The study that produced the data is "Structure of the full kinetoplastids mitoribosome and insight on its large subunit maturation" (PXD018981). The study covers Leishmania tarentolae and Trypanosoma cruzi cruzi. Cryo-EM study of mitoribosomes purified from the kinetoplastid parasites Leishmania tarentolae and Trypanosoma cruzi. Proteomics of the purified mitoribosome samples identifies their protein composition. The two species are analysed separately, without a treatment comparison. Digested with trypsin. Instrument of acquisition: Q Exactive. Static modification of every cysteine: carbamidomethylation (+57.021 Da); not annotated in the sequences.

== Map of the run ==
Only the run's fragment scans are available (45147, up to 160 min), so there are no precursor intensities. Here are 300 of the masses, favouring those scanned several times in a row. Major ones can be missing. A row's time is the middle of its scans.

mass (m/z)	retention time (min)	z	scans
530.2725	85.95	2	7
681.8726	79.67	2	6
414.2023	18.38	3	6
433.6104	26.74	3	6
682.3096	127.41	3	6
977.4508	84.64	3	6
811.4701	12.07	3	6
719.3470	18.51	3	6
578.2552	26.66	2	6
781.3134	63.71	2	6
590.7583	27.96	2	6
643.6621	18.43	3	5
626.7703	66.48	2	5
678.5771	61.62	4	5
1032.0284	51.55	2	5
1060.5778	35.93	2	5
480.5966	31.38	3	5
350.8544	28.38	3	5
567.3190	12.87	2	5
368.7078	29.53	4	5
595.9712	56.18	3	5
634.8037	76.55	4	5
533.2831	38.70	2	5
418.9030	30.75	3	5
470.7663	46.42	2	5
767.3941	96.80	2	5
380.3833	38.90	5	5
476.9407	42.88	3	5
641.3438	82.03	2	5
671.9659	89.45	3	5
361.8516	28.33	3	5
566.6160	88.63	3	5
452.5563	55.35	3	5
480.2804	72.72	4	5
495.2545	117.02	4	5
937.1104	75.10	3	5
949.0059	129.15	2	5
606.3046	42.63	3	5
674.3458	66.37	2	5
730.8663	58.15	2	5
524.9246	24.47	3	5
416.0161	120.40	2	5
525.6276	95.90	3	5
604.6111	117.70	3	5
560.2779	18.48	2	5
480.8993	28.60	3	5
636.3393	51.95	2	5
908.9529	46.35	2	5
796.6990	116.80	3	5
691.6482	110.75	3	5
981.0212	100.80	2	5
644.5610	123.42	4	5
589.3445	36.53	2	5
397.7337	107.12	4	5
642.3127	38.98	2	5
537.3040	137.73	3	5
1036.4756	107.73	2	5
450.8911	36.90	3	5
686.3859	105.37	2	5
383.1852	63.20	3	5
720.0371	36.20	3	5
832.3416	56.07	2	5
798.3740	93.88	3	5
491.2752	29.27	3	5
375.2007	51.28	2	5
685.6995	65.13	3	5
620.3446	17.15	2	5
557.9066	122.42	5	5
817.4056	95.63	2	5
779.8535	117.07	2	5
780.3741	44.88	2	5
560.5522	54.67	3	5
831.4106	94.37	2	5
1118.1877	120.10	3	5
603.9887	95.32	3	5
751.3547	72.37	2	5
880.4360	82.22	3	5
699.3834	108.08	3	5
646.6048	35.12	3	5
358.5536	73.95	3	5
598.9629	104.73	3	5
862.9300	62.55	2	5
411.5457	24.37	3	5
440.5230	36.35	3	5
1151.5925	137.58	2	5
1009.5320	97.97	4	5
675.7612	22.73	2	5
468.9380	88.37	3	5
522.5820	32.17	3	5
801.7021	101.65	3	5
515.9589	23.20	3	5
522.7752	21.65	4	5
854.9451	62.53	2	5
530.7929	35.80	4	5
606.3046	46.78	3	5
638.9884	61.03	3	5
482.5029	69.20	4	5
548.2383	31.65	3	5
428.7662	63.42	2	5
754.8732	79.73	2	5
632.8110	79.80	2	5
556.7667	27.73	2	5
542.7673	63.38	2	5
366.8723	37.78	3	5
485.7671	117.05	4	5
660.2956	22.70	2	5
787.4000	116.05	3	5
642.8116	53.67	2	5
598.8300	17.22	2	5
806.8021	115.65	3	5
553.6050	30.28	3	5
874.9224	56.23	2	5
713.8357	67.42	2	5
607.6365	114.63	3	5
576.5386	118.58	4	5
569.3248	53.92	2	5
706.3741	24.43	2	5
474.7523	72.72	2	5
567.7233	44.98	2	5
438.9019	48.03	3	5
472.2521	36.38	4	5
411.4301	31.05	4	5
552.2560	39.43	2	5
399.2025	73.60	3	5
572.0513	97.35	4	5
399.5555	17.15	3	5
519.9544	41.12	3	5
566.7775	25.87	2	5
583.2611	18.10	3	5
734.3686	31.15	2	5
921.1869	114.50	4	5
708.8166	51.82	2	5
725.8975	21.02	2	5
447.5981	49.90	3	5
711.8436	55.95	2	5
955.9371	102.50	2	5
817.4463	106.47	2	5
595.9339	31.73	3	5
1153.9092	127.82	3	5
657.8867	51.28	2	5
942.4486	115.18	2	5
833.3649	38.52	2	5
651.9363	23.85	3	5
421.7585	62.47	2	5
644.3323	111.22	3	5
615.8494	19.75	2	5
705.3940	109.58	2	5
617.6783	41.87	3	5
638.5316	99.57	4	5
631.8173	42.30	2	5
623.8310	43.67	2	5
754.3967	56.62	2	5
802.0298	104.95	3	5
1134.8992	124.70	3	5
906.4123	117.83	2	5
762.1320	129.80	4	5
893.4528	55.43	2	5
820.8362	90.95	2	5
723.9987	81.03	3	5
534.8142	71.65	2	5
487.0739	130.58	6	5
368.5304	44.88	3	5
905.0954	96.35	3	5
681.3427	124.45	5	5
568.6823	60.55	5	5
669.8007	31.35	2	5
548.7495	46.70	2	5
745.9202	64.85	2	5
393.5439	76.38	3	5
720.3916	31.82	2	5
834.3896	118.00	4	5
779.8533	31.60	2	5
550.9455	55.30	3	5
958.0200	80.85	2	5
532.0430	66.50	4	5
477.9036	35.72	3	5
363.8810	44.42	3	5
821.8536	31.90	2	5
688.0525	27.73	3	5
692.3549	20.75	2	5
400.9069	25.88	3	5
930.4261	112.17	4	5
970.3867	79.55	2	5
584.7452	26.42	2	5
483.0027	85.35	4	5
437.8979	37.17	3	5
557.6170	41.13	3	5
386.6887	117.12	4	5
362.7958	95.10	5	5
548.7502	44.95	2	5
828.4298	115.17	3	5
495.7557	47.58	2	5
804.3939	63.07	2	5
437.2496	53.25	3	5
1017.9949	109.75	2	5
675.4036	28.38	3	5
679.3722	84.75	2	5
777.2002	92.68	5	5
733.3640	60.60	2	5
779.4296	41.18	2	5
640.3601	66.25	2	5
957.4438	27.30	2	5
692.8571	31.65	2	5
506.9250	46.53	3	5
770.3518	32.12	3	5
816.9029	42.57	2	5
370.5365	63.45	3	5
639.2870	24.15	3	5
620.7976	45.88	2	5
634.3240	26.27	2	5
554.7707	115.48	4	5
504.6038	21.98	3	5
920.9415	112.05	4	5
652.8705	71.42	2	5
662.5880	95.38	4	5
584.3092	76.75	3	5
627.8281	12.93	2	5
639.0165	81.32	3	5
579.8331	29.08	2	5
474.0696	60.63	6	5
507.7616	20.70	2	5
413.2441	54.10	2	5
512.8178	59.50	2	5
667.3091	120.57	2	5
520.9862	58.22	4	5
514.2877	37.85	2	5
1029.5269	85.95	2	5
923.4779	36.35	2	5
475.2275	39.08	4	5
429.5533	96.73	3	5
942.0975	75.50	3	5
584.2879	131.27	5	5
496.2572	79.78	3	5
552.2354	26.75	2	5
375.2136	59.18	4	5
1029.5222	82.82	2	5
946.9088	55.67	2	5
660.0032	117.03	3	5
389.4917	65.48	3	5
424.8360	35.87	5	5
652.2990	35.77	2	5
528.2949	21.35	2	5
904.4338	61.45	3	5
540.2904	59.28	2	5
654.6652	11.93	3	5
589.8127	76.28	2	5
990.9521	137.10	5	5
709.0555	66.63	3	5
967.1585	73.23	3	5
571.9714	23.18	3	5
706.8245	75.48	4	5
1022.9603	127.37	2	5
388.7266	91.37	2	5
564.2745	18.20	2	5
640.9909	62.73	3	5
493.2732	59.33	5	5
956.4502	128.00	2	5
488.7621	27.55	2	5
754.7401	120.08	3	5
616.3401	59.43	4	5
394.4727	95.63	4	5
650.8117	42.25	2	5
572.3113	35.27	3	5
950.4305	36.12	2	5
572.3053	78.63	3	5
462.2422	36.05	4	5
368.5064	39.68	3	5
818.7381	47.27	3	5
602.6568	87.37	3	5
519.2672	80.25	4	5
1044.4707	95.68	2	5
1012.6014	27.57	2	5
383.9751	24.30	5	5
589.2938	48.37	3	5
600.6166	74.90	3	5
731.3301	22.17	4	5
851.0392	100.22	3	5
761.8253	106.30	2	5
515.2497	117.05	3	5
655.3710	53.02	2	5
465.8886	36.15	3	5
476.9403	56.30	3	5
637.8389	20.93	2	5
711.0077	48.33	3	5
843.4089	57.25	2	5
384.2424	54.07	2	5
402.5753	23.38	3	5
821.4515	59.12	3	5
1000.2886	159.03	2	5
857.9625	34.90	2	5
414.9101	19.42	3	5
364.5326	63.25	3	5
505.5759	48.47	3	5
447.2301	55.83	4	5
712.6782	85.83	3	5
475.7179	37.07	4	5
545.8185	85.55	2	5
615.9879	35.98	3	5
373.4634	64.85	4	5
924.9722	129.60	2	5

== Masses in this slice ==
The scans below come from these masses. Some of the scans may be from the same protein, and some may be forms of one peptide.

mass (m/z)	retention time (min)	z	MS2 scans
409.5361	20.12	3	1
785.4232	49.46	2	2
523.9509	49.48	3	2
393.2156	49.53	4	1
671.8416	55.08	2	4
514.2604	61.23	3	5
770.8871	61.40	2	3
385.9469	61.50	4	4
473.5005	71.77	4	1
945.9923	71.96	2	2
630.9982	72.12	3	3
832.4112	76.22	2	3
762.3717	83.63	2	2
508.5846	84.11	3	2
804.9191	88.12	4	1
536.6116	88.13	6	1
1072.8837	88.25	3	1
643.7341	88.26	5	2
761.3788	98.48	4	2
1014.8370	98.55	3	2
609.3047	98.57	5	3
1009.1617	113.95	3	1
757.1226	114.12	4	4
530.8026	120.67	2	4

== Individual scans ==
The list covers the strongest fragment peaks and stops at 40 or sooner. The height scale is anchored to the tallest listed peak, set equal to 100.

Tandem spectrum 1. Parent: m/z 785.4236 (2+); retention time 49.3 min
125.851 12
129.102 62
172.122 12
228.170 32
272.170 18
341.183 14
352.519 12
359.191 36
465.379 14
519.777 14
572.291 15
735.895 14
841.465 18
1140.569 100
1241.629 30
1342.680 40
Rank 1: VKTTPSDVAVYHPR, almost certain, 99%
Identified fragments:
228.170: b2
272.170: y2
572.291: y4
735.895: y13++
841.465: y7
1140.569: y10
1241.629: y11
1342.680: y12

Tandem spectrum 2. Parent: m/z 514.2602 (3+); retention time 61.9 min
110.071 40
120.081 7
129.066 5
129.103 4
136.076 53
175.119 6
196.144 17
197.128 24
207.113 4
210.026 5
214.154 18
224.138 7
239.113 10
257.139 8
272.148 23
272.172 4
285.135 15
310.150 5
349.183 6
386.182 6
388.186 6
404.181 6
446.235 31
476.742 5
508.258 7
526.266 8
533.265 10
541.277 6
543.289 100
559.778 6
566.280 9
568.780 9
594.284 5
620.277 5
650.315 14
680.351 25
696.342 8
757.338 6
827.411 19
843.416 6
Rank 1: QLYATHFHPPSSR, almost certain, 99%
Identified fragments:
110.071: H immonium
120.081: F immonium
136.076: Y immonium
175.119: y1
214.154: a2
224.138: b2-H2O
239.113: int TH
257.139: int HF-CO
272.148: y5++
285.135: int HF
310.150: int ATH
349.183: y3
386.182: int THF
388.186: b3-NH3
446.235: y4
508.258: precursor-H2O+++
526.266: y5-NH3
533.265: y9++
543.289: y5
559.778: y10-H2O++
568.780: y10++
650.315: y11++
680.351: y6
696.342: b6-H2O
827.411: y7
843.416: b7-H2O

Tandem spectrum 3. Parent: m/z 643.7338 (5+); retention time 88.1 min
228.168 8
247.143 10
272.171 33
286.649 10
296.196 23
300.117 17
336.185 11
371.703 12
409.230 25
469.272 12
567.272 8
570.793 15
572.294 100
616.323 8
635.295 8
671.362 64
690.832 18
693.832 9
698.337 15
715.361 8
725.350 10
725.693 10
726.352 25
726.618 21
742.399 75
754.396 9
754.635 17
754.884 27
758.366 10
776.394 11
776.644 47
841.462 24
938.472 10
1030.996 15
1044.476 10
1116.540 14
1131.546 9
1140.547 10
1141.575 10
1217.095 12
Relative to scan 1, the neutral mass is about 1644.80 Da heavier. Recurring here: scan 1's y2, y4 and y7.
Rank 1: LSILTRPVDCSDCKVKTTPSDVAVYHPR, highly likely, 90%
Identified fragments:
272.171: y2
286.649: y4++
296.196: b3-H2O
300.117: int PSD
336.185: y5++
371.703: y6++
409.230: y3
570.793: y10++
572.294: y4
671.362: y5
742.399: y6
841.462: y7

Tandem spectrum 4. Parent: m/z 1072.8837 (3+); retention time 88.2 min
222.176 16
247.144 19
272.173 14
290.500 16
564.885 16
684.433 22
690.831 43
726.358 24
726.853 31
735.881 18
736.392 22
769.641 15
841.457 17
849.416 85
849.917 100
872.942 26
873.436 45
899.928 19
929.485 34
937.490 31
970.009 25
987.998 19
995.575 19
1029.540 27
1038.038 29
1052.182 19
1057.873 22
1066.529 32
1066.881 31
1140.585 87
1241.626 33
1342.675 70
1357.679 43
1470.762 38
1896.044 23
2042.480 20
Rank 1: LSILTRPVDCSDCKVKTTPSDVAVYHPR isolated at M+2, highly likely, 90%
Identified fragments:
272.173: y2
684.433: b6
735.881: y13++
841.457: y7
872.942: b15++
873.436: b15++ isotope
929.485: y16++
995.575: b9
1029.540: b18-NH3++
1038.038: b18++
1066.529: precursor-NH3+++
1140.585: y10
1241.626: y11
1342.675: y12
1357.679: b12
1470.762: y13

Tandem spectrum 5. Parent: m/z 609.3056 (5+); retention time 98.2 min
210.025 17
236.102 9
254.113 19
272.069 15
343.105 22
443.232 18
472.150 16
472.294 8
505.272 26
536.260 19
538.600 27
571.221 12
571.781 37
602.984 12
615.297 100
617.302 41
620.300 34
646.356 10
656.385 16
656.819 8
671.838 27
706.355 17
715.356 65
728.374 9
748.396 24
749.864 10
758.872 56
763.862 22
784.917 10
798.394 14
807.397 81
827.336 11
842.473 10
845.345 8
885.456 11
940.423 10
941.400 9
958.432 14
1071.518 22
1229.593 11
Rank 1: QCAEVGEALKFPVPSSLSAGEHKDATASR, almost certain, 99%
Identified fragments:
272.069: b2-NH3
343.105: b3-NH3
443.232: y8++
472.150: b4-NH3
472.294: int KFPV
505.272: y5
536.260: y10++
538.600: y16+++
571.221: b5-NH3
571.781: y11++
615.297: y12++
617.302: b11++
620.300: y6
656.819: b12-H2O++
671.838: y13++
706.355: b13-H2O++
715.356: b13++
748.396: y7
749.864: y15-H2O++
758.872: y15++
798.394: b15-H2O++
807.397: b15++
827.336: b8-H2O
845.345: b8
885.456: y8
940.423: b9-H2O
941.400: b9-NH3
958.432: b9
1071.518: y10
1229.593: y12

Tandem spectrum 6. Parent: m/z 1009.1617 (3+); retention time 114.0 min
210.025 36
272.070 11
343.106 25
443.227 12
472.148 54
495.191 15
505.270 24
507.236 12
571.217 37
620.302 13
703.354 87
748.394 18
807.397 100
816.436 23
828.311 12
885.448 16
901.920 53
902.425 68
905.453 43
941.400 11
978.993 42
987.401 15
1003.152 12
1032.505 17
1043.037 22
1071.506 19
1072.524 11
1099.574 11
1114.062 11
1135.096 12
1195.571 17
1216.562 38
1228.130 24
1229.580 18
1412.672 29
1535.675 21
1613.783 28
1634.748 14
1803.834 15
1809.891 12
Relative to scan 5, this peptide measures about 17.03 Da lighter. The peaks in common include scan 5's y5, y6, y7, y8, y8++, y10 and y12. Shifted by that mass: scan 5's b8 to 828.311, b9 to 941.400.
Rank 1: [Gln->pyro-Glu]-QCAEVGEALKFPVPSSLSAGEHKDATASR, almost certain, 99%
Identified fragments:
272.070: b2
343.106: b3
443.227: y8++
472.148: b4
505.270: y5
571.217: b5
620.302: y6
748.394: y7
807.397: y16++
828.311: b8
885.448: y8
905.453: y18++
941.400: b9
978.993: y19++
1003.152: precursor-H2O+++
1043.037: y20++
1071.506: y10
1099.574: y21++
1135.096: y22++
1216.562: b11
1228.130: y24++
1229.580: y12
1412.672: b13
1613.783: y16
1809.891: y18

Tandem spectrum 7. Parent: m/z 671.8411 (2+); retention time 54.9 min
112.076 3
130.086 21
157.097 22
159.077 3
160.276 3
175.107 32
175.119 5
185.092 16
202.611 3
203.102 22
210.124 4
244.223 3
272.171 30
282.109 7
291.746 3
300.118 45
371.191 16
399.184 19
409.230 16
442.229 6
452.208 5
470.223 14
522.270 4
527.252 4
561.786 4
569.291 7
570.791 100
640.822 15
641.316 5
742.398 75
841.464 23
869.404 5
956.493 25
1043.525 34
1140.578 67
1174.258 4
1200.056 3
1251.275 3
Against scan 1, the neutral mass is about 227.16 Da lighter. Shared peaks include scan 1's y2, y7 and y10.
Rank 1: TTPSDVAVYHPR, almost certain, 99%
Identified fragments:
175.107: a2
175.119: y1
185.092: b2-H2O
203.102: b2
272.171: y2
282.109: int PSD-H2O
300.118: int PSD
399.184: int PSDV
409.230: y3
470.223: int PSDVA
522.270: y9++
527.252: b10-H2O++
561.786: y10-H2O++
569.291: int PSDVAV
570.791: y10++
742.398: y6
841.464: y7
956.493: y8
1043.525: y9
1140.578: y10

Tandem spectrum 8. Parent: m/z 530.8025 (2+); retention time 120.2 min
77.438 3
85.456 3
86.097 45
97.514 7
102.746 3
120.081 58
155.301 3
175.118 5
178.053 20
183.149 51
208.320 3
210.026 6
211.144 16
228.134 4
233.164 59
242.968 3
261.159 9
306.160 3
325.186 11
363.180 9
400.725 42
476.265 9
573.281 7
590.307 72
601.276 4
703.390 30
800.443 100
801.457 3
Rank 1: LFPINIGMR, almost certain, 99%
Identified fragments:
86.097: L/I immonium
120.081: F immonium
175.118: y1
183.149: int PI-CO
211.144: int PI
228.134: int IN
233.164: a2
261.159: b2
306.160: y2
325.186: int PIN
363.180: y3
400.725: y7++
476.265: y4
573.281: y5-NH3
590.307: y5
703.390: y6
800.443: y7

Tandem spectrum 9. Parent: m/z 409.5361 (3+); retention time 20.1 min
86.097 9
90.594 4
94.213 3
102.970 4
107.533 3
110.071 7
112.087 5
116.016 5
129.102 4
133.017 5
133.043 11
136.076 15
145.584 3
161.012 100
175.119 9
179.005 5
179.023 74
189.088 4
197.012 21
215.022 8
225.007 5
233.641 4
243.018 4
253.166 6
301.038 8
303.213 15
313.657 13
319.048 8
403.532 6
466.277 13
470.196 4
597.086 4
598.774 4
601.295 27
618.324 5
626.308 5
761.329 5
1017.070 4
Rank 1: LRSEDCYKR, almost certain, 99%
Identified fragments:
86.097: L/I immonium
112.087: R-NH3 immonium
133.043: C(cam) immonium
136.076: Y immonium
175.119: y1
233.641: y3++
253.166: b2-NH3
303.213: y2
313.657: y4++
403.532: precursor-H2O+++
466.277: y3
601.295: b5
626.308: y4
761.329: b6

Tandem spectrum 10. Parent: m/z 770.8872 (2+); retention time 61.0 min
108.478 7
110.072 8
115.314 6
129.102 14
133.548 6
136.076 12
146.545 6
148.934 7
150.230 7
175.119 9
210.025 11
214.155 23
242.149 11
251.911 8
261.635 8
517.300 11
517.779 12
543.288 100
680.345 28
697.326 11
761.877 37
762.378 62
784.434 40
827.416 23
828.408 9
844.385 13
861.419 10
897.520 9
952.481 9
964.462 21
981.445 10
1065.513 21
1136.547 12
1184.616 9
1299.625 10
The same neutral mass as scan 2, at another charge. Shared peaks include that scan's y1, y5, y6 and y7.
Rank 1: QLYATHFHPPSSR, almost certain, 99%
Identified fragments:
110.072: H immonium
136.076: Y immonium
175.119: y1
214.155: a2
242.149: b2
543.288: y5
680.345: y6
697.326: b6-NH3
761.877: precursor-H2O++
762.378: precursor-NH3++
827.416: y7
844.385: b7-NH3
861.419: b7
964.462: y8
981.445: b8-NH3
1065.513: y9
1136.547: y10
1299.625: y11

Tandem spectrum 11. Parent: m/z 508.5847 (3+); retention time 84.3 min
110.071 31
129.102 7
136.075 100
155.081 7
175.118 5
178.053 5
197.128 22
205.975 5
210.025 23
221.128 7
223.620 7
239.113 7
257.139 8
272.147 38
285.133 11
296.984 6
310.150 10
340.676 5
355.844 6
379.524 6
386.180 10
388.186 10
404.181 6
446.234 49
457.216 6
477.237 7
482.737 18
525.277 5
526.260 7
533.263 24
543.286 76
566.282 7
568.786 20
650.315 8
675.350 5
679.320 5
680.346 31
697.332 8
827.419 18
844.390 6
Relative to scan 2, this peptide measures about 17.03 Da lighter. The peaks in common include that scan's y4, y5, y5++, y6, y7, y9++, y10++ and y11++.
Rank 1: [Gln->pyro-Glu]-QLYATHFHPPSSR, almost certain, 99%
Identified fragments:
110.071: H immonium
136.075: Y immonium
175.118: y1
197.128: a2
223.620: y4++
239.113: int TH
257.139: int HF-CO
272.147: y5++
285.133: int HF
310.150: int ATH
340.676: y6++
379.524: y10+++
386.180: int THF
388.186: b3
446.234: y4
457.216: int ATHF
482.737: y8++
525.277: y5-H2O
526.260: y5-NH3
533.263: y9++
543.286: y5
568.786: y10++
650.315: y11++
679.320: b6-H2O
680.346: y6
697.332: b6
827.419: y7
844.390: b7

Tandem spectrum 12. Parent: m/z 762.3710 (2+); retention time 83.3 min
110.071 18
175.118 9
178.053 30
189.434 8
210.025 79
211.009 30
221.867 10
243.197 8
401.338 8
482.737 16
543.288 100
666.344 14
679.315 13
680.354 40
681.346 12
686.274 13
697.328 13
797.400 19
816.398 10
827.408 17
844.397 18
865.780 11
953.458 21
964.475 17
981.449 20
Same neutral mass as scan 11, in a different charge state. Shared peaks include that scan's b6, b7, y1, y5, y6, y7 and y8++.
Rank 1: [Gln->pyro-Glu]-QLYATHFHPPSSR, highly likely, 90%
Identified fragments:
110.071: H immonium
175.118: y1
482.737: y8++
543.288: y5
679.315: b6-H2O
680.354: y6
697.328: b6
816.398: a7
827.408: y7
844.397: b7
953.458: a8
964.475: y8
981.449: b8

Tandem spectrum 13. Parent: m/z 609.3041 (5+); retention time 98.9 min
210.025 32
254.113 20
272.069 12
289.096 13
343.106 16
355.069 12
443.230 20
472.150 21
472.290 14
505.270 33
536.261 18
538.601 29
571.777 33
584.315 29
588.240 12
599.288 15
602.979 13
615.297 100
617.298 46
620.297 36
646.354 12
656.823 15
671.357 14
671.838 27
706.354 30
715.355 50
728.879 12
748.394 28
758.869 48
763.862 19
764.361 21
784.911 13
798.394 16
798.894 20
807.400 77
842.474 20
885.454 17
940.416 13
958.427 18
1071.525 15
Same precursor as scan 5. Shared peaks include that scan's y8++, y10, y10++, y11++, y12++, y13++, y15++ and y16+++.
Rank 1: QCAEVGEALKFPVPSSLSAGEHKDATASR, almost certain, 99%
Identified fragments:
272.069: b2-NH3
289.096: b2
343.106: b3-NH3
443.230: y8++
472.150: b4-NH3
472.290: int KFPV
505.270: y5
536.261: y10++
538.601: y16+++
571.777: y11++
588.240: b5
615.297: y12++
617.298: b11++
620.297: y6
656.823: b12-H2O++
671.838: y13++
706.354: b13-H2O++
715.355: b13++
748.394: y7
758.869: y15++
798.394: b15-H2O++
798.894: b15-NH3++
807.400: b15++
885.454: y8
940.416: b9-H2O
958.427: b9
1071.525: y10

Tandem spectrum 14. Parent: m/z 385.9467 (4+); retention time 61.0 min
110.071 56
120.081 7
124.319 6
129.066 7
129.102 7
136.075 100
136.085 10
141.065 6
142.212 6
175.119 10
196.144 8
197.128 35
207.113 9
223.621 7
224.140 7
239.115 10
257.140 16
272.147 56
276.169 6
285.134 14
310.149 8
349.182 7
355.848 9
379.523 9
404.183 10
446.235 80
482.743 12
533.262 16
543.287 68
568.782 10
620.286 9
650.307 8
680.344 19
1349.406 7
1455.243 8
Same neutral mass as scan 2, in a different charge state. Shared peaks include scan 2's y3, y4, y5, y5++, y6, y9++, y10++ and y11++.
Rank 1: QLYATHFHPPSSR, almost certain, 99%
Identified fragments:
110.071: H immonium
120.081: F immonium
136.075: Y immonium
175.119: y1
223.621: y4++
224.140: b2-H2O
239.115: int TH
257.140: int HF-CO
272.147: y5++
285.134: int HF
310.149: int ATH
349.182: y3
355.848: y9+++
379.523: y10+++
446.235: y4
482.743: y8++
533.262: y9++
543.287: y5
568.782: y10++
650.307: y11++
680.344: y6

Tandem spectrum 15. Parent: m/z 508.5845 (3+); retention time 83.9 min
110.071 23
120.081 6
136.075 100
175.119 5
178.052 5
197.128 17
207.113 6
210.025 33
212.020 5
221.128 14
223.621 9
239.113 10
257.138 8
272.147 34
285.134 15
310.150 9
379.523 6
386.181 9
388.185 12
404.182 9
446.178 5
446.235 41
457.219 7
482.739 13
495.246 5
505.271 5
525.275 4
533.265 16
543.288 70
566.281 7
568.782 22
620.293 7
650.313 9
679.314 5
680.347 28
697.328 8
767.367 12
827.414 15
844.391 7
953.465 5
The same precursor as scan 11 and at about the same time. Shared peaks include scan 11's y5++, y6, y7, y8++, y9++, y10++, y10+++ and y11++.
Rank 1: [Gln->pyro-Glu]-QLYATHFHPPSSR, almost certain, 99%
Identified fragments:
110.071: H immonium
120.081: F immonium
136.075: Y immonium
175.119: y1
197.128: a2
207.113: b2-H2O
223.621: y4++
239.113: int TH
257.138: int HF-CO
272.147: y5++
285.134: int HF
310.150: int ATH
379.523: y10+++
386.181: int THF
388.185: b3
446.235: y4
457.219: int ATHF
482.739: y8++
525.275: y5-H2O
533.265: y9++
543.288: y5
568.782: y10++
650.313: y11++
679.314: b6-H2O
680.347: y6
697.328: b6
827.414: y7
844.391: b7

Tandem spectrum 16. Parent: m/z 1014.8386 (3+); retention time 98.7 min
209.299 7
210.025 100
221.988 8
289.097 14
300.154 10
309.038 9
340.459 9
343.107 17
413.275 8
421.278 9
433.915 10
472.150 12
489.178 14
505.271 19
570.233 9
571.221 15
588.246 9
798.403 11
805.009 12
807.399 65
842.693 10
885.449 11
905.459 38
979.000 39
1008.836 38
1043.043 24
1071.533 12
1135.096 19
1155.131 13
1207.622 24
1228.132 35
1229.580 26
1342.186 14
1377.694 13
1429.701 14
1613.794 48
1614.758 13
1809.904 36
Same neutral mass as scan 5, at another charge. Recurring here: scan 5's b15++, y5, y8, y10 and y12.
Rank 1: QCAEVGEALKFPVPSSLSAGEHKDATASR, almost certain, 99%
Identified fragments:
289.097: b2
300.154: int AEV
343.107: b3-NH3
472.150: b4-NH3
489.178: b4
505.271: y5
570.233: b5-H2O
571.221: b5-NH3
588.246: b5
798.403: b15-H2O++
807.399: b15++
885.449: y8
905.459: y18++
979.000: y19++
1008.836: precursor-H2O+++
1043.043: y20++
1071.533: y10
1135.096: y22++
1228.132: y24++
1229.580: y12
1342.186: y26++
1377.694: y27++
1429.701: b13
1613.794: b15
1809.904: y18

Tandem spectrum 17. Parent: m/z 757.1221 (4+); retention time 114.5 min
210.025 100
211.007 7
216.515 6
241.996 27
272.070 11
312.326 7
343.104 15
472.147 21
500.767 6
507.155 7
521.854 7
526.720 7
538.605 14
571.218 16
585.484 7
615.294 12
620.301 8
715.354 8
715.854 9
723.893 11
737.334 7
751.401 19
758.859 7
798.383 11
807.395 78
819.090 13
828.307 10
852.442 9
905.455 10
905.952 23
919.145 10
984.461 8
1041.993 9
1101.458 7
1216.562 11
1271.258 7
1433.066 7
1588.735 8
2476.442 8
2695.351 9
The same neutral mass as scan 6, at another charge. Recurring here: scan 6's b3, b4, b5, b8, b11, y6, y16++ and y18++.
Rank 1: [Gln->pyro-Glu]-QCAEVGEALKFPVPSSLSAGEHKDATASR, highly likely, 90%
Identified fragments:
272.070: b2
343.104: b3
472.147: b4
538.605: y16+++
571.218: b5
615.294: y12++
620.301: y6
715.354: y14++
715.854: y14++ isotope
758.859: y15++
798.383: y16-H2O++
807.395: y16++
819.090: y24+++
828.307: b8
905.455: y18++
1216.562: b11

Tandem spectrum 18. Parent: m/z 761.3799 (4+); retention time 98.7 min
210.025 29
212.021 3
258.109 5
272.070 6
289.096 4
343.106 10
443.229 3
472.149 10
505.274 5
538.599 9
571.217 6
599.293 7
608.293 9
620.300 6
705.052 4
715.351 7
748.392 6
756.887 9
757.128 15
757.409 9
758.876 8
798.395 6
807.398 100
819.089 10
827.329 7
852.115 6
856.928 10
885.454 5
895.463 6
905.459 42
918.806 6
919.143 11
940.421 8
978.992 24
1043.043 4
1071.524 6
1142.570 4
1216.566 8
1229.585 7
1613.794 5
Same neutral mass as scan 5, at another charge and at about the same time. Recurring here: scan 5's y6, y7, y8, y8++, y10, y12, y15++ and y16+++.
Rank 1: QCAEVGEALKFPVPSSLSAGEHKDATASR, almost certain, 99%
Identified fragments:
258.109: int GEA
272.070: b2-NH3
289.096: b2
343.106: b3-NH3
443.229: y8++
472.149: b4-NH3
505.274: y5
538.599: y16+++
571.217: b5-NH3
608.293: b11-H2O++
620.300: y6
715.351: b13++
748.392: y7
756.887: precursor-H2O++++
757.128: precursor-NH3++++
758.876: y15++
798.395: b15-H2O++
807.398: b15++
819.089: y24+++
827.329: b8-H2O
852.115: y25+++
856.928: y17++
885.454: y8
905.459: y18++
918.806: y27+++
919.143: y27+++ isotope
940.421: b9-H2O
978.992: y19++
1043.043: y20++
1071.524: y10
1142.570: y11
1216.566: b11-NH3
1229.585: y12
1613.794: b15

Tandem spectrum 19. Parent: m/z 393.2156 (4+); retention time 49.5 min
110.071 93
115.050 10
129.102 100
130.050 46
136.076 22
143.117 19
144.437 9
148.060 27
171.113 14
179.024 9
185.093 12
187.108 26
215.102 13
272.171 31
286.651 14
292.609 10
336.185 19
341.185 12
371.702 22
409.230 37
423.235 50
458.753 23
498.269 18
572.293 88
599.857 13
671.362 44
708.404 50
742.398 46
Against scan 7, the neutral mass is about 227.17 Da heavier. Shared peaks include scan 7's y2, y3 and y6.
Rank 1: VKTTPSDVAVYHPR, highly likely, 90%
Identified fragments:
110.071: H immonium
136.076: Y immonium
143.117: int VA-CO
171.113: int VA
185.093: int PS
187.108: int DV-CO
215.102: int DV
272.171: y2
286.651: y4++
336.185: y5++
371.702: y6++
409.230: y3
572.293: y4
671.362: y5
742.398: y6

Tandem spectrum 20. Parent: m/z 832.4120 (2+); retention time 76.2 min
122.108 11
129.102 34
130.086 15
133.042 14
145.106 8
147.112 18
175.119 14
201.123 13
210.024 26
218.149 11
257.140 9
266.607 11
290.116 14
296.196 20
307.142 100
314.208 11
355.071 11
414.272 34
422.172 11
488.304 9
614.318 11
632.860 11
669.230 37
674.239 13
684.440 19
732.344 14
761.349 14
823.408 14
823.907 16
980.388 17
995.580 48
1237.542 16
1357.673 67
Rank 1: LSILTRPVDCSDCK, almost certain, 99%
Identified fragments:
129.102: y1-H2O
130.086: y1-NH3
133.042: C(cam) immonium
147.112: y1
201.123: b2
290.116: y2-NH3
296.196: b3-H2O
307.142: y2
314.208: b3
422.172: y3
669.230: y5
674.239: int PVDCSD
684.440: b6
732.344: y12++
823.408: precursor-H2O++
823.907: precursor-NH3++
980.388: y8
995.580: b9
1237.542: y10
1357.673: b12

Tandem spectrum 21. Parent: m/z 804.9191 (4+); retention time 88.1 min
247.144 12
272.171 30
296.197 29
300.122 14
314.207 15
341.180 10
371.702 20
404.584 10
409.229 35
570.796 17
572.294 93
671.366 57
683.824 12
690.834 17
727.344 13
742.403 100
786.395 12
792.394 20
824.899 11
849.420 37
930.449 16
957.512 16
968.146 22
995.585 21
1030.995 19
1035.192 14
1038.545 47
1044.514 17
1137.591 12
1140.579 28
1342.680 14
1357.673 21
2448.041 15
Rank 1: LSILTRPVDCSDCKVKTTPSDVAVYHPR isolated at M+2, highly likely, 90%
Identified fragments:
272.171: y2
296.197: b3-H2O
314.207: b3
371.702: y6++
409.229: y3
570.796: y10++
572.294: y4
671.366: y5
742.403: y6
995.585: b9
1137.591: b10-H2O
1140.579: y10
1342.680: y12
1357.673: b12

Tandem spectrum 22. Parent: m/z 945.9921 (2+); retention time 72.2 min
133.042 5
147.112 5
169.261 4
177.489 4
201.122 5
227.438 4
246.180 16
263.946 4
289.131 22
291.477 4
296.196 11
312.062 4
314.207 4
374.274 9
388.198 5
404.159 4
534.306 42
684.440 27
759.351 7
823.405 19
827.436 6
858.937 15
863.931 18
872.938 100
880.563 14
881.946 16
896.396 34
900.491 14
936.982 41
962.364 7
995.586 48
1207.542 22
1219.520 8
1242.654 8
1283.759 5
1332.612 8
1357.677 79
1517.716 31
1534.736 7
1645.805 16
Relative to scan 20, the neutral mass is about 227.16 Da heavier. Recurring here: that scan's b2, b3, b6, b9, b12 and y1. Moved by the same mass: scan 20's y2 to 534.306 (y4 here), y5 to 896.396 (y7 here), y8 to 1207.542 (y10 here).
Rank 1: LSILTRPVDCSDCKVK, almost certain, 99%
Identified fragments:
133.042: C(cam) immonium
147.112: y1
201.122: b2
246.180: y2
289.131: int CK
296.196: b3-H2O
314.207: b3
374.274: y3
388.198: int CKV
404.159: int DCK
534.306: y4
684.440: b6
759.351: b13++
823.405: b14++
863.931: b15-H2O++
872.938: b15++
880.563: b8
896.396: y7
936.982: precursor-H2O++
995.586: b9
1207.542: y10
1242.654: b11
1357.677: b12
1517.716: b13
1645.805: b14

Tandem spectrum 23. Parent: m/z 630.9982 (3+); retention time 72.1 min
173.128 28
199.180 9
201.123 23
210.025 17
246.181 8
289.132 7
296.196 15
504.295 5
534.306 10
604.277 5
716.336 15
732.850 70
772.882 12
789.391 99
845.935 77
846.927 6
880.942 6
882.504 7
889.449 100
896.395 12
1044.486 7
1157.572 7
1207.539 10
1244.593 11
Same neutral mass as scan 22, at another charge and at about the same time. Shared peaks include scan 22's b2, y2, y4, y7 and y10.
Rank 1: LSILTRPVDCSDCKVK, almost certain, 99%
Identified fragments:
173.128: a2
201.123: b2
246.181: y2
289.132: int CK
296.196: b3-H2O
534.306: y4
604.277: y10++
732.850: y12++
789.391: y13++
845.935: y14++
880.942: y15-NH3++
889.449: y15++
896.395: y7
1207.539: y10

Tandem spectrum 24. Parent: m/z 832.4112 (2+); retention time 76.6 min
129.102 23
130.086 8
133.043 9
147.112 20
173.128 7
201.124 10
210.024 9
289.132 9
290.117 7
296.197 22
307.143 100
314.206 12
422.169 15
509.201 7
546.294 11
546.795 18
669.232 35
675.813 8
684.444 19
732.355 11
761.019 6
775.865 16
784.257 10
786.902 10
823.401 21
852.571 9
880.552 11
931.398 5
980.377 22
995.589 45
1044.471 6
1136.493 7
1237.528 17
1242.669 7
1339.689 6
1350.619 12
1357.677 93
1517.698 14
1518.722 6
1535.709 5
The same precursor as scan 20 and at about the same time. Shared peaks include that scan's b12, y1, y2, y3, y5, y8, y10 and y12++.
Rank 1: LSILTRPVDCSDCK, almost certain, 99%
Identified fragments:
129.102: y1-H2O
130.086: y1-NH3
133.043: C(cam) immonium
147.112: y1
173.128: a2
201.124: b2
289.132: y2-H2O
290.117: y2-NH3
296.197: b3-H2O
307.143: y2
314.206: b3
422.169: y3
509.201: y4
669.232: y5
675.813: y11++
684.444: b6
732.355: y12++
775.865: y13++
784.257: y6
823.401: precursor-H2O++
852.571: a8
880.552: b8
980.377: y8
995.589: b9
1136.493: y9
1237.528: y10
1242.669: b11
1350.619: y11
1357.677: b12
1517.698: b13

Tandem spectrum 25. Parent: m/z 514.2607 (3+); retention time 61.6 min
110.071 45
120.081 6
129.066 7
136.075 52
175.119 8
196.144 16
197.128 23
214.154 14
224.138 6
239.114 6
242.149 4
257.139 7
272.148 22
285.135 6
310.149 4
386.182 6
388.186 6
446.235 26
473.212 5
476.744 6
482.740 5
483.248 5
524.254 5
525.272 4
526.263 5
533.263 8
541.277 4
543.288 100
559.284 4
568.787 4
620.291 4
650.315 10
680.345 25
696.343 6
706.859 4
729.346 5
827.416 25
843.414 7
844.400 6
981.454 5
Same neutral mass as scan 10, at another charge. The peaks in common include that scan's b2, y1, y5, y6 and y7.
Rank 1: QLYATHFHPPSSR, almost certain, 99%
Identified fragments:
110.071: H immonium
120.081: F immonium
136.075: Y immonium
175.119: y1
214.154: a2
224.138: b2-H2O
239.114: int TH
242.149: b2
257.139: int HF-CO
272.148: y5++
285.135: int HF
310.149: int ATH
386.182: int THF
388.186: b3-NH3
446.235: y4
473.212: int YATH
482.740: y8++
524.254: y9-H2O++
525.272: y5-H2O
526.263: y5-NH3
533.263: y9++
543.288: y5
559.284: b5-H2O
568.787: y10++
650.315: y11++
680.345: y6
696.343: b6-H2O
706.859: y12++
827.416: y7
843.414: b7-H2O
844.400: b7-NH3
981.454: b8-NH3

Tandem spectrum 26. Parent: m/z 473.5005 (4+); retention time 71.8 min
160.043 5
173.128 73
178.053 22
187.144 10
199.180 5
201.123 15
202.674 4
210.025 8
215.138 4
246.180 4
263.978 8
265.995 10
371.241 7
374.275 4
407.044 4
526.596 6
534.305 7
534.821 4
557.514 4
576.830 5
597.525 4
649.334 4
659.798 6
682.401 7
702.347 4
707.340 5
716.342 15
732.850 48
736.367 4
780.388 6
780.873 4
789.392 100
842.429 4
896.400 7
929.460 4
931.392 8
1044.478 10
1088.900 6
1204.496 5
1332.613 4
The same neutral mass as scan 23, at another charge and at about the same time. Recurring here: scan 23's b2, y2, y4, y7, y12++ and y13++.
Rank 1: LSILTRPVDCSDCKVK, almost certain, 99%
Identified fragments:
173.128: a2
187.144: int LT-CO
201.123: b2
215.138: int LT
246.180: y2
371.241: int LTR
374.275: y3
526.596: y13+++
534.305: y4
649.334: y5
732.850: y12++
736.367: y6
780.388: y13-H2O++
780.873: y13-NH3++
789.392: y13++
896.400: y7

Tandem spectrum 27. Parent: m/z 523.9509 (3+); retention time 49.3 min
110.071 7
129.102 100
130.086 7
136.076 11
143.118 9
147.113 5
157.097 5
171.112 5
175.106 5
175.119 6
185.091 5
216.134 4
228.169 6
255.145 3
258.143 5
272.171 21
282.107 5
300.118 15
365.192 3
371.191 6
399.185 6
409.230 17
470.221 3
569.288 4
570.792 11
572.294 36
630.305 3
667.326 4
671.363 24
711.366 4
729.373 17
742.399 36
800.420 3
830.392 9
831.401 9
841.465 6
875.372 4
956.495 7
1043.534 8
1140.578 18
Same neutral mass as scan 1, at another charge and at about the same time. The peaks in common include that scan's b2, y2, y4, y7 and y10.
Rank 1: VKTTPSDVAVYHPR, almost certain, 98%
Identified fragments:
110.071: H immonium
136.076: Y immonium
143.118: int VA-CO
157.097: int PS-CO
171.112: int VA
175.119: y1
185.091: int PS
228.169: b2
255.145: y2-NH3
272.171: y2
282.107: int PSD-H2O
300.118: int PSD
365.192: b7++
399.185: int PSDV
409.230: y3
470.221: int PSDVA
569.288: int PSDVAV
570.792: y10++
572.294: y4
671.363: y5
711.366: b7-H2O
729.373: b7
742.399: y6
841.465: y7
956.495: y8
1043.534: y9
1140.578: y10

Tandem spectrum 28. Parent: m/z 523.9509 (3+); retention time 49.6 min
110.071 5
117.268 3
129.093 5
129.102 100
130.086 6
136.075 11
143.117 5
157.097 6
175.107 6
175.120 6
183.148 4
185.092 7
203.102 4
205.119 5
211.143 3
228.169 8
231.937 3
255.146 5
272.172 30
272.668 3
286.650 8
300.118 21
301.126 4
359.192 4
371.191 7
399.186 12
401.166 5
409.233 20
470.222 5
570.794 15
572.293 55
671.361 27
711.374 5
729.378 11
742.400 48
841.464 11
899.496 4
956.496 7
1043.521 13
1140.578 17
Same precursor as scan 27 and at about the same time. Recurring here: that scan's y4, y5, y6, y7, y8, y9, y10 and y10++.
Rank 1: VKTTPSDVAVYHPR, highly likely, 95%
Identified fragments:
110.071: H immonium
136.075: Y immonium
157.097: int PS-CO
175.107: int TT-CO
175.120: y1
185.092: int PS
203.102: int TT
205.119: y3++
211.143: b2-NH3
228.169: b2
255.146: y2-NH3
272.172: y2
286.650: y4++
300.118: int PSD
399.186: int PSDV
401.166: int TPSD
409.233: y3
470.222: int PSDVA
570.794: y10++
572.293: y4
671.361: y5
711.374: b7-H2O
729.378: b7
742.400: y6
841.464: y7
956.496: y8
1043.521: y9
1140.578: y10

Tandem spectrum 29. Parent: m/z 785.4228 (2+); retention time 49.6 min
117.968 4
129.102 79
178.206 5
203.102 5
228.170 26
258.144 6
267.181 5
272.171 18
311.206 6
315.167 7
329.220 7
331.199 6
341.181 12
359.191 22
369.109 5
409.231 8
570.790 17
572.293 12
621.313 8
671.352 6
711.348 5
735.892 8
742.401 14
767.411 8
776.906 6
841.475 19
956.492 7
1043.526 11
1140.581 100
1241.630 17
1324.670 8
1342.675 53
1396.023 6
Same neutral mass as scan 27, in a different charge state and at about the same time. Shared peaks include scan 27's y4, y5, y6, y7, y8, y9, y10 and y10++.
Rank 1: VKTTPSDVAVYHPR, almost certain, 99%
Identified fragments:
203.102: int TT
228.170: b2
272.171: y2
311.206: b3-H2O
329.220: b3
331.199: int KTT
409.231: y3
570.790: y10++
572.293: y4
621.313: y11++
671.352: y5
735.892: y13++
742.401: y6
776.906: precursor-NH3++
841.475: y7
956.492: y8
1043.526: y9
1140.581: y10
1241.630: y11
1324.670: y12-H2O
1342.675: y12

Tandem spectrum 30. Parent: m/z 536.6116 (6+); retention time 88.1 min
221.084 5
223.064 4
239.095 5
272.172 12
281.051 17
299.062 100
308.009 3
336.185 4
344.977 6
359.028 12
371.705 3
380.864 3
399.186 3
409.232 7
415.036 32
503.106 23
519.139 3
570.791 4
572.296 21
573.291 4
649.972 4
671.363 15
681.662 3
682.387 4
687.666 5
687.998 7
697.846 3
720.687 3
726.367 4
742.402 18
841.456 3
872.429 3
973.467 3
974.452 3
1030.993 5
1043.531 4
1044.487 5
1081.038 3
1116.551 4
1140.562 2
Same neutral mass as scan 3, in a different charge state and at about the same time. Recurring here: that scan's y3, y4, y5, y5++, y6, y6++, y7 and y10++.
Rank 1: LSILTRPVDCSDCKVKTTPSDVAVYHPR, highly likely, 90%
Identified fragments:
272.172: y2
336.185: y5++
371.705: y6++
380.864: y10+++
399.186: int PSDV
409.232: y3
570.791: y10++
572.296: y4
671.363: y5
742.402: y6
841.456: y7
1043.531: y9
1140.562: y10

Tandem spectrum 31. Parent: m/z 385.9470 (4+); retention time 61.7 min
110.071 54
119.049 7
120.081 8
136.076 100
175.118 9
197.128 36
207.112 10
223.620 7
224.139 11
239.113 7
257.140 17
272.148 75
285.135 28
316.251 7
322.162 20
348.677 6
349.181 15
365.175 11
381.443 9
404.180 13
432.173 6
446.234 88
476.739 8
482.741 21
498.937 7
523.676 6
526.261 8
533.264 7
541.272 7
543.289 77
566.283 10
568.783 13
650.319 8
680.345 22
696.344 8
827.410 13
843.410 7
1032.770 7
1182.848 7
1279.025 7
The same neutral mass as scan 2, in a different charge state and at about the same time. Shared peaks include scan 2's y4, y5, y5++, y6, y7, y9++, y10++ and y11++.
Rank 1: QLYATHFHPPSSR, almost certain, 99%
Identified fragments:
110.071: H immonium
120.081: F immonium
136.076: Y immonium
175.118: y1
223.620: y4++
224.139: b2-H2O
239.113: int TH
257.140: int HF-CO
272.148: y5++
285.135: int HF
322.162: y8+++
348.677: b6-H2O++
349.181: y3
381.443: precursor-H2O++++
446.234: y4
482.741: y8++
526.261: y5-NH3
533.264: y9++
543.289: y5
568.783: y10++
650.319: y11++
680.345: y6
696.344: b6-H2O
827.410: y7
843.410: b7-H2O

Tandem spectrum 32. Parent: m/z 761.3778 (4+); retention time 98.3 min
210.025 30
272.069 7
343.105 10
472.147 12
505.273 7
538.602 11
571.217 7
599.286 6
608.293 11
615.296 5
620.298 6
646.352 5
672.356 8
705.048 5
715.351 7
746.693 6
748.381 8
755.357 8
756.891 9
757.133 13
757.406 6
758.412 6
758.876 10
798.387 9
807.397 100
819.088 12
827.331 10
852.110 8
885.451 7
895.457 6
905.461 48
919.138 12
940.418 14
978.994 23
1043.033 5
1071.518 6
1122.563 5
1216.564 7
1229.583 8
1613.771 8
Same neutral mass as scan 13, in a different charge state. Shared peaks include that scan's y5, y6, y7, y8, y10, y12++, y15++ and y16+++.
Rank 1: QCAEVGEALKFPVPSSLSAGEHKDATASR, almost certain, 99%
Identified fragments:
272.069: b2-NH3
343.105: b3-NH3
472.147: b4-NH3
505.273: y5
538.602: y16+++
571.217: b5-NH3
608.293: b11-H2O++
615.296: y12++
620.298: y6
715.351: b13++
748.381: y7
756.891: precursor-H2O++++
757.133: precursor-NH3++++
758.876: y15++
798.387: b15-H2O++
807.397: b15++
819.088: y24+++
827.331: b8-H2O
852.110: y25+++
885.451: y8
905.461: y18++
940.418: b9-H2O
978.994: y19++
1043.033: y20++
1071.518: y10
1216.564: b11-NH3
1229.583: y12
1613.771: b15

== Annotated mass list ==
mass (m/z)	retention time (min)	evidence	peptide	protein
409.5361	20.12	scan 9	LRSEDCYKR	Uncharacterized protein (A0A2V2VUA8)
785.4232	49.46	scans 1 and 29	VKTTPSDVAVYHPR	Uncharacterized protein (A0A2V2VUA8)
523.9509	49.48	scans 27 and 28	VKTTPSDVAVYHPR	Uncharacterized protein (A0A2V2VUA8)
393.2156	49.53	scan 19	VKTTPSDVAVYHPR	Uncharacterized protein (A0A2V2VUA8)
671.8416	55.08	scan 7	TTPSDVAVYHPR	Uncharacterized protein (A0A2V2VUA8)
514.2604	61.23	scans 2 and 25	QLYATHFHPPSSR	Uncharacterized protein (A0A2V2VUA8)
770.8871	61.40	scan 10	QLYATHFHPPSSR	Uncharacterized protein (A0A2V2VUA8)
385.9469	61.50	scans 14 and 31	QLYATHFHPPSSR	Uncharacterized protein (A0A2V2VUA8)
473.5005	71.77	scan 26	LSILTRPVDCSDCKVK	Uncharacterized protein (A0A2V2VUA8)
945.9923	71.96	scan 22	LSILTRPVDCSDCKVK	Uncharacterized protein (A0A2V2VUA8)
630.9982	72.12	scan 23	LSILTRPVDCSDCKVK	Uncharacterized protein (A0A2V2VUA8)
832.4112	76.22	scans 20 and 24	LSILTRPVDCSDCK	Uncharacterized protein (A0A2V2VUA8)
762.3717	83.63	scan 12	[Gln->pyro-Glu]-QLYATHFHPPSSR	Uncharacterized protein (A0A2V2VUA8)
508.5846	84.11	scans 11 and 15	[Gln->pyro-Glu]-QLYATHFHPPSSR	Uncharacterized protein (A0A2V2VUA8)
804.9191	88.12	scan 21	LSILTRPVDCSDCKVKTTPSDVAVYHPR isolated at M+2	Uncharacterized protein (A0A2V2VUA8)
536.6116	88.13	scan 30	LSILTRPVDCSDCKVKTTPSDVAVYHPR	Uncharacterized protein (A0A2V2VUA8)
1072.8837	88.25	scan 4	LSILTRPVDCSDCKVKTTPSDVAVYHPR isolated at M+2	Uncharacterized protein (A0A2V2VUA8)
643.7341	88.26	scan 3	LSILTRPVDCSDCKVKTTPSDVAVYHPR	Uncharacterized protein (A0A2V2VUA8)
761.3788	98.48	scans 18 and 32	QCAEVGEALKFPVPSSLSAGEHKDATASR	Uncharacterized protein (A0A2V2VUA8)
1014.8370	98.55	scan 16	QCAEVGEALKFPVPSSLSAGEHKDATASR	Uncharacterized protein (A0A2V2VUA8)
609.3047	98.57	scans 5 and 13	QCAEVGEALKFPVPSSLSAGEHKDATASR	Uncharacterized protein (A0A2V2VUA8)
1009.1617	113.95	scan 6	[Gln->pyro-Glu]-QCAEVGEALKFPVPSSLSAGEHKDATASR	Uncharacterized protein (A0A2V2VUA8)
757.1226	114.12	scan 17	[Gln->pyro-Glu]-QCAEVGEALKFPVPSSLSAGEHKDATASR	Uncharacterized protein (A0A2V2VUA8)
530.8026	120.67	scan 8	LFPINIGMR	Uncharacterized protein (A0A2V2VUA8)

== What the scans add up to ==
- Scans 1, 2, 3, 4, 5, 6, 7, 8, 9, 10, 11, 12, 13, 14, 15, 16, 17, 18, 19, 20, 21, 22, 23, 24, 25, 26, 27, 28, 29, 30, 31 and 32: 9 peptides of Uncharacterized protein (C3747_211g30, A0A2V2VUA8, Trypanosoma cruzi). These scans cover residues 80-88, 96-104 and 110-179 of its 245 residues.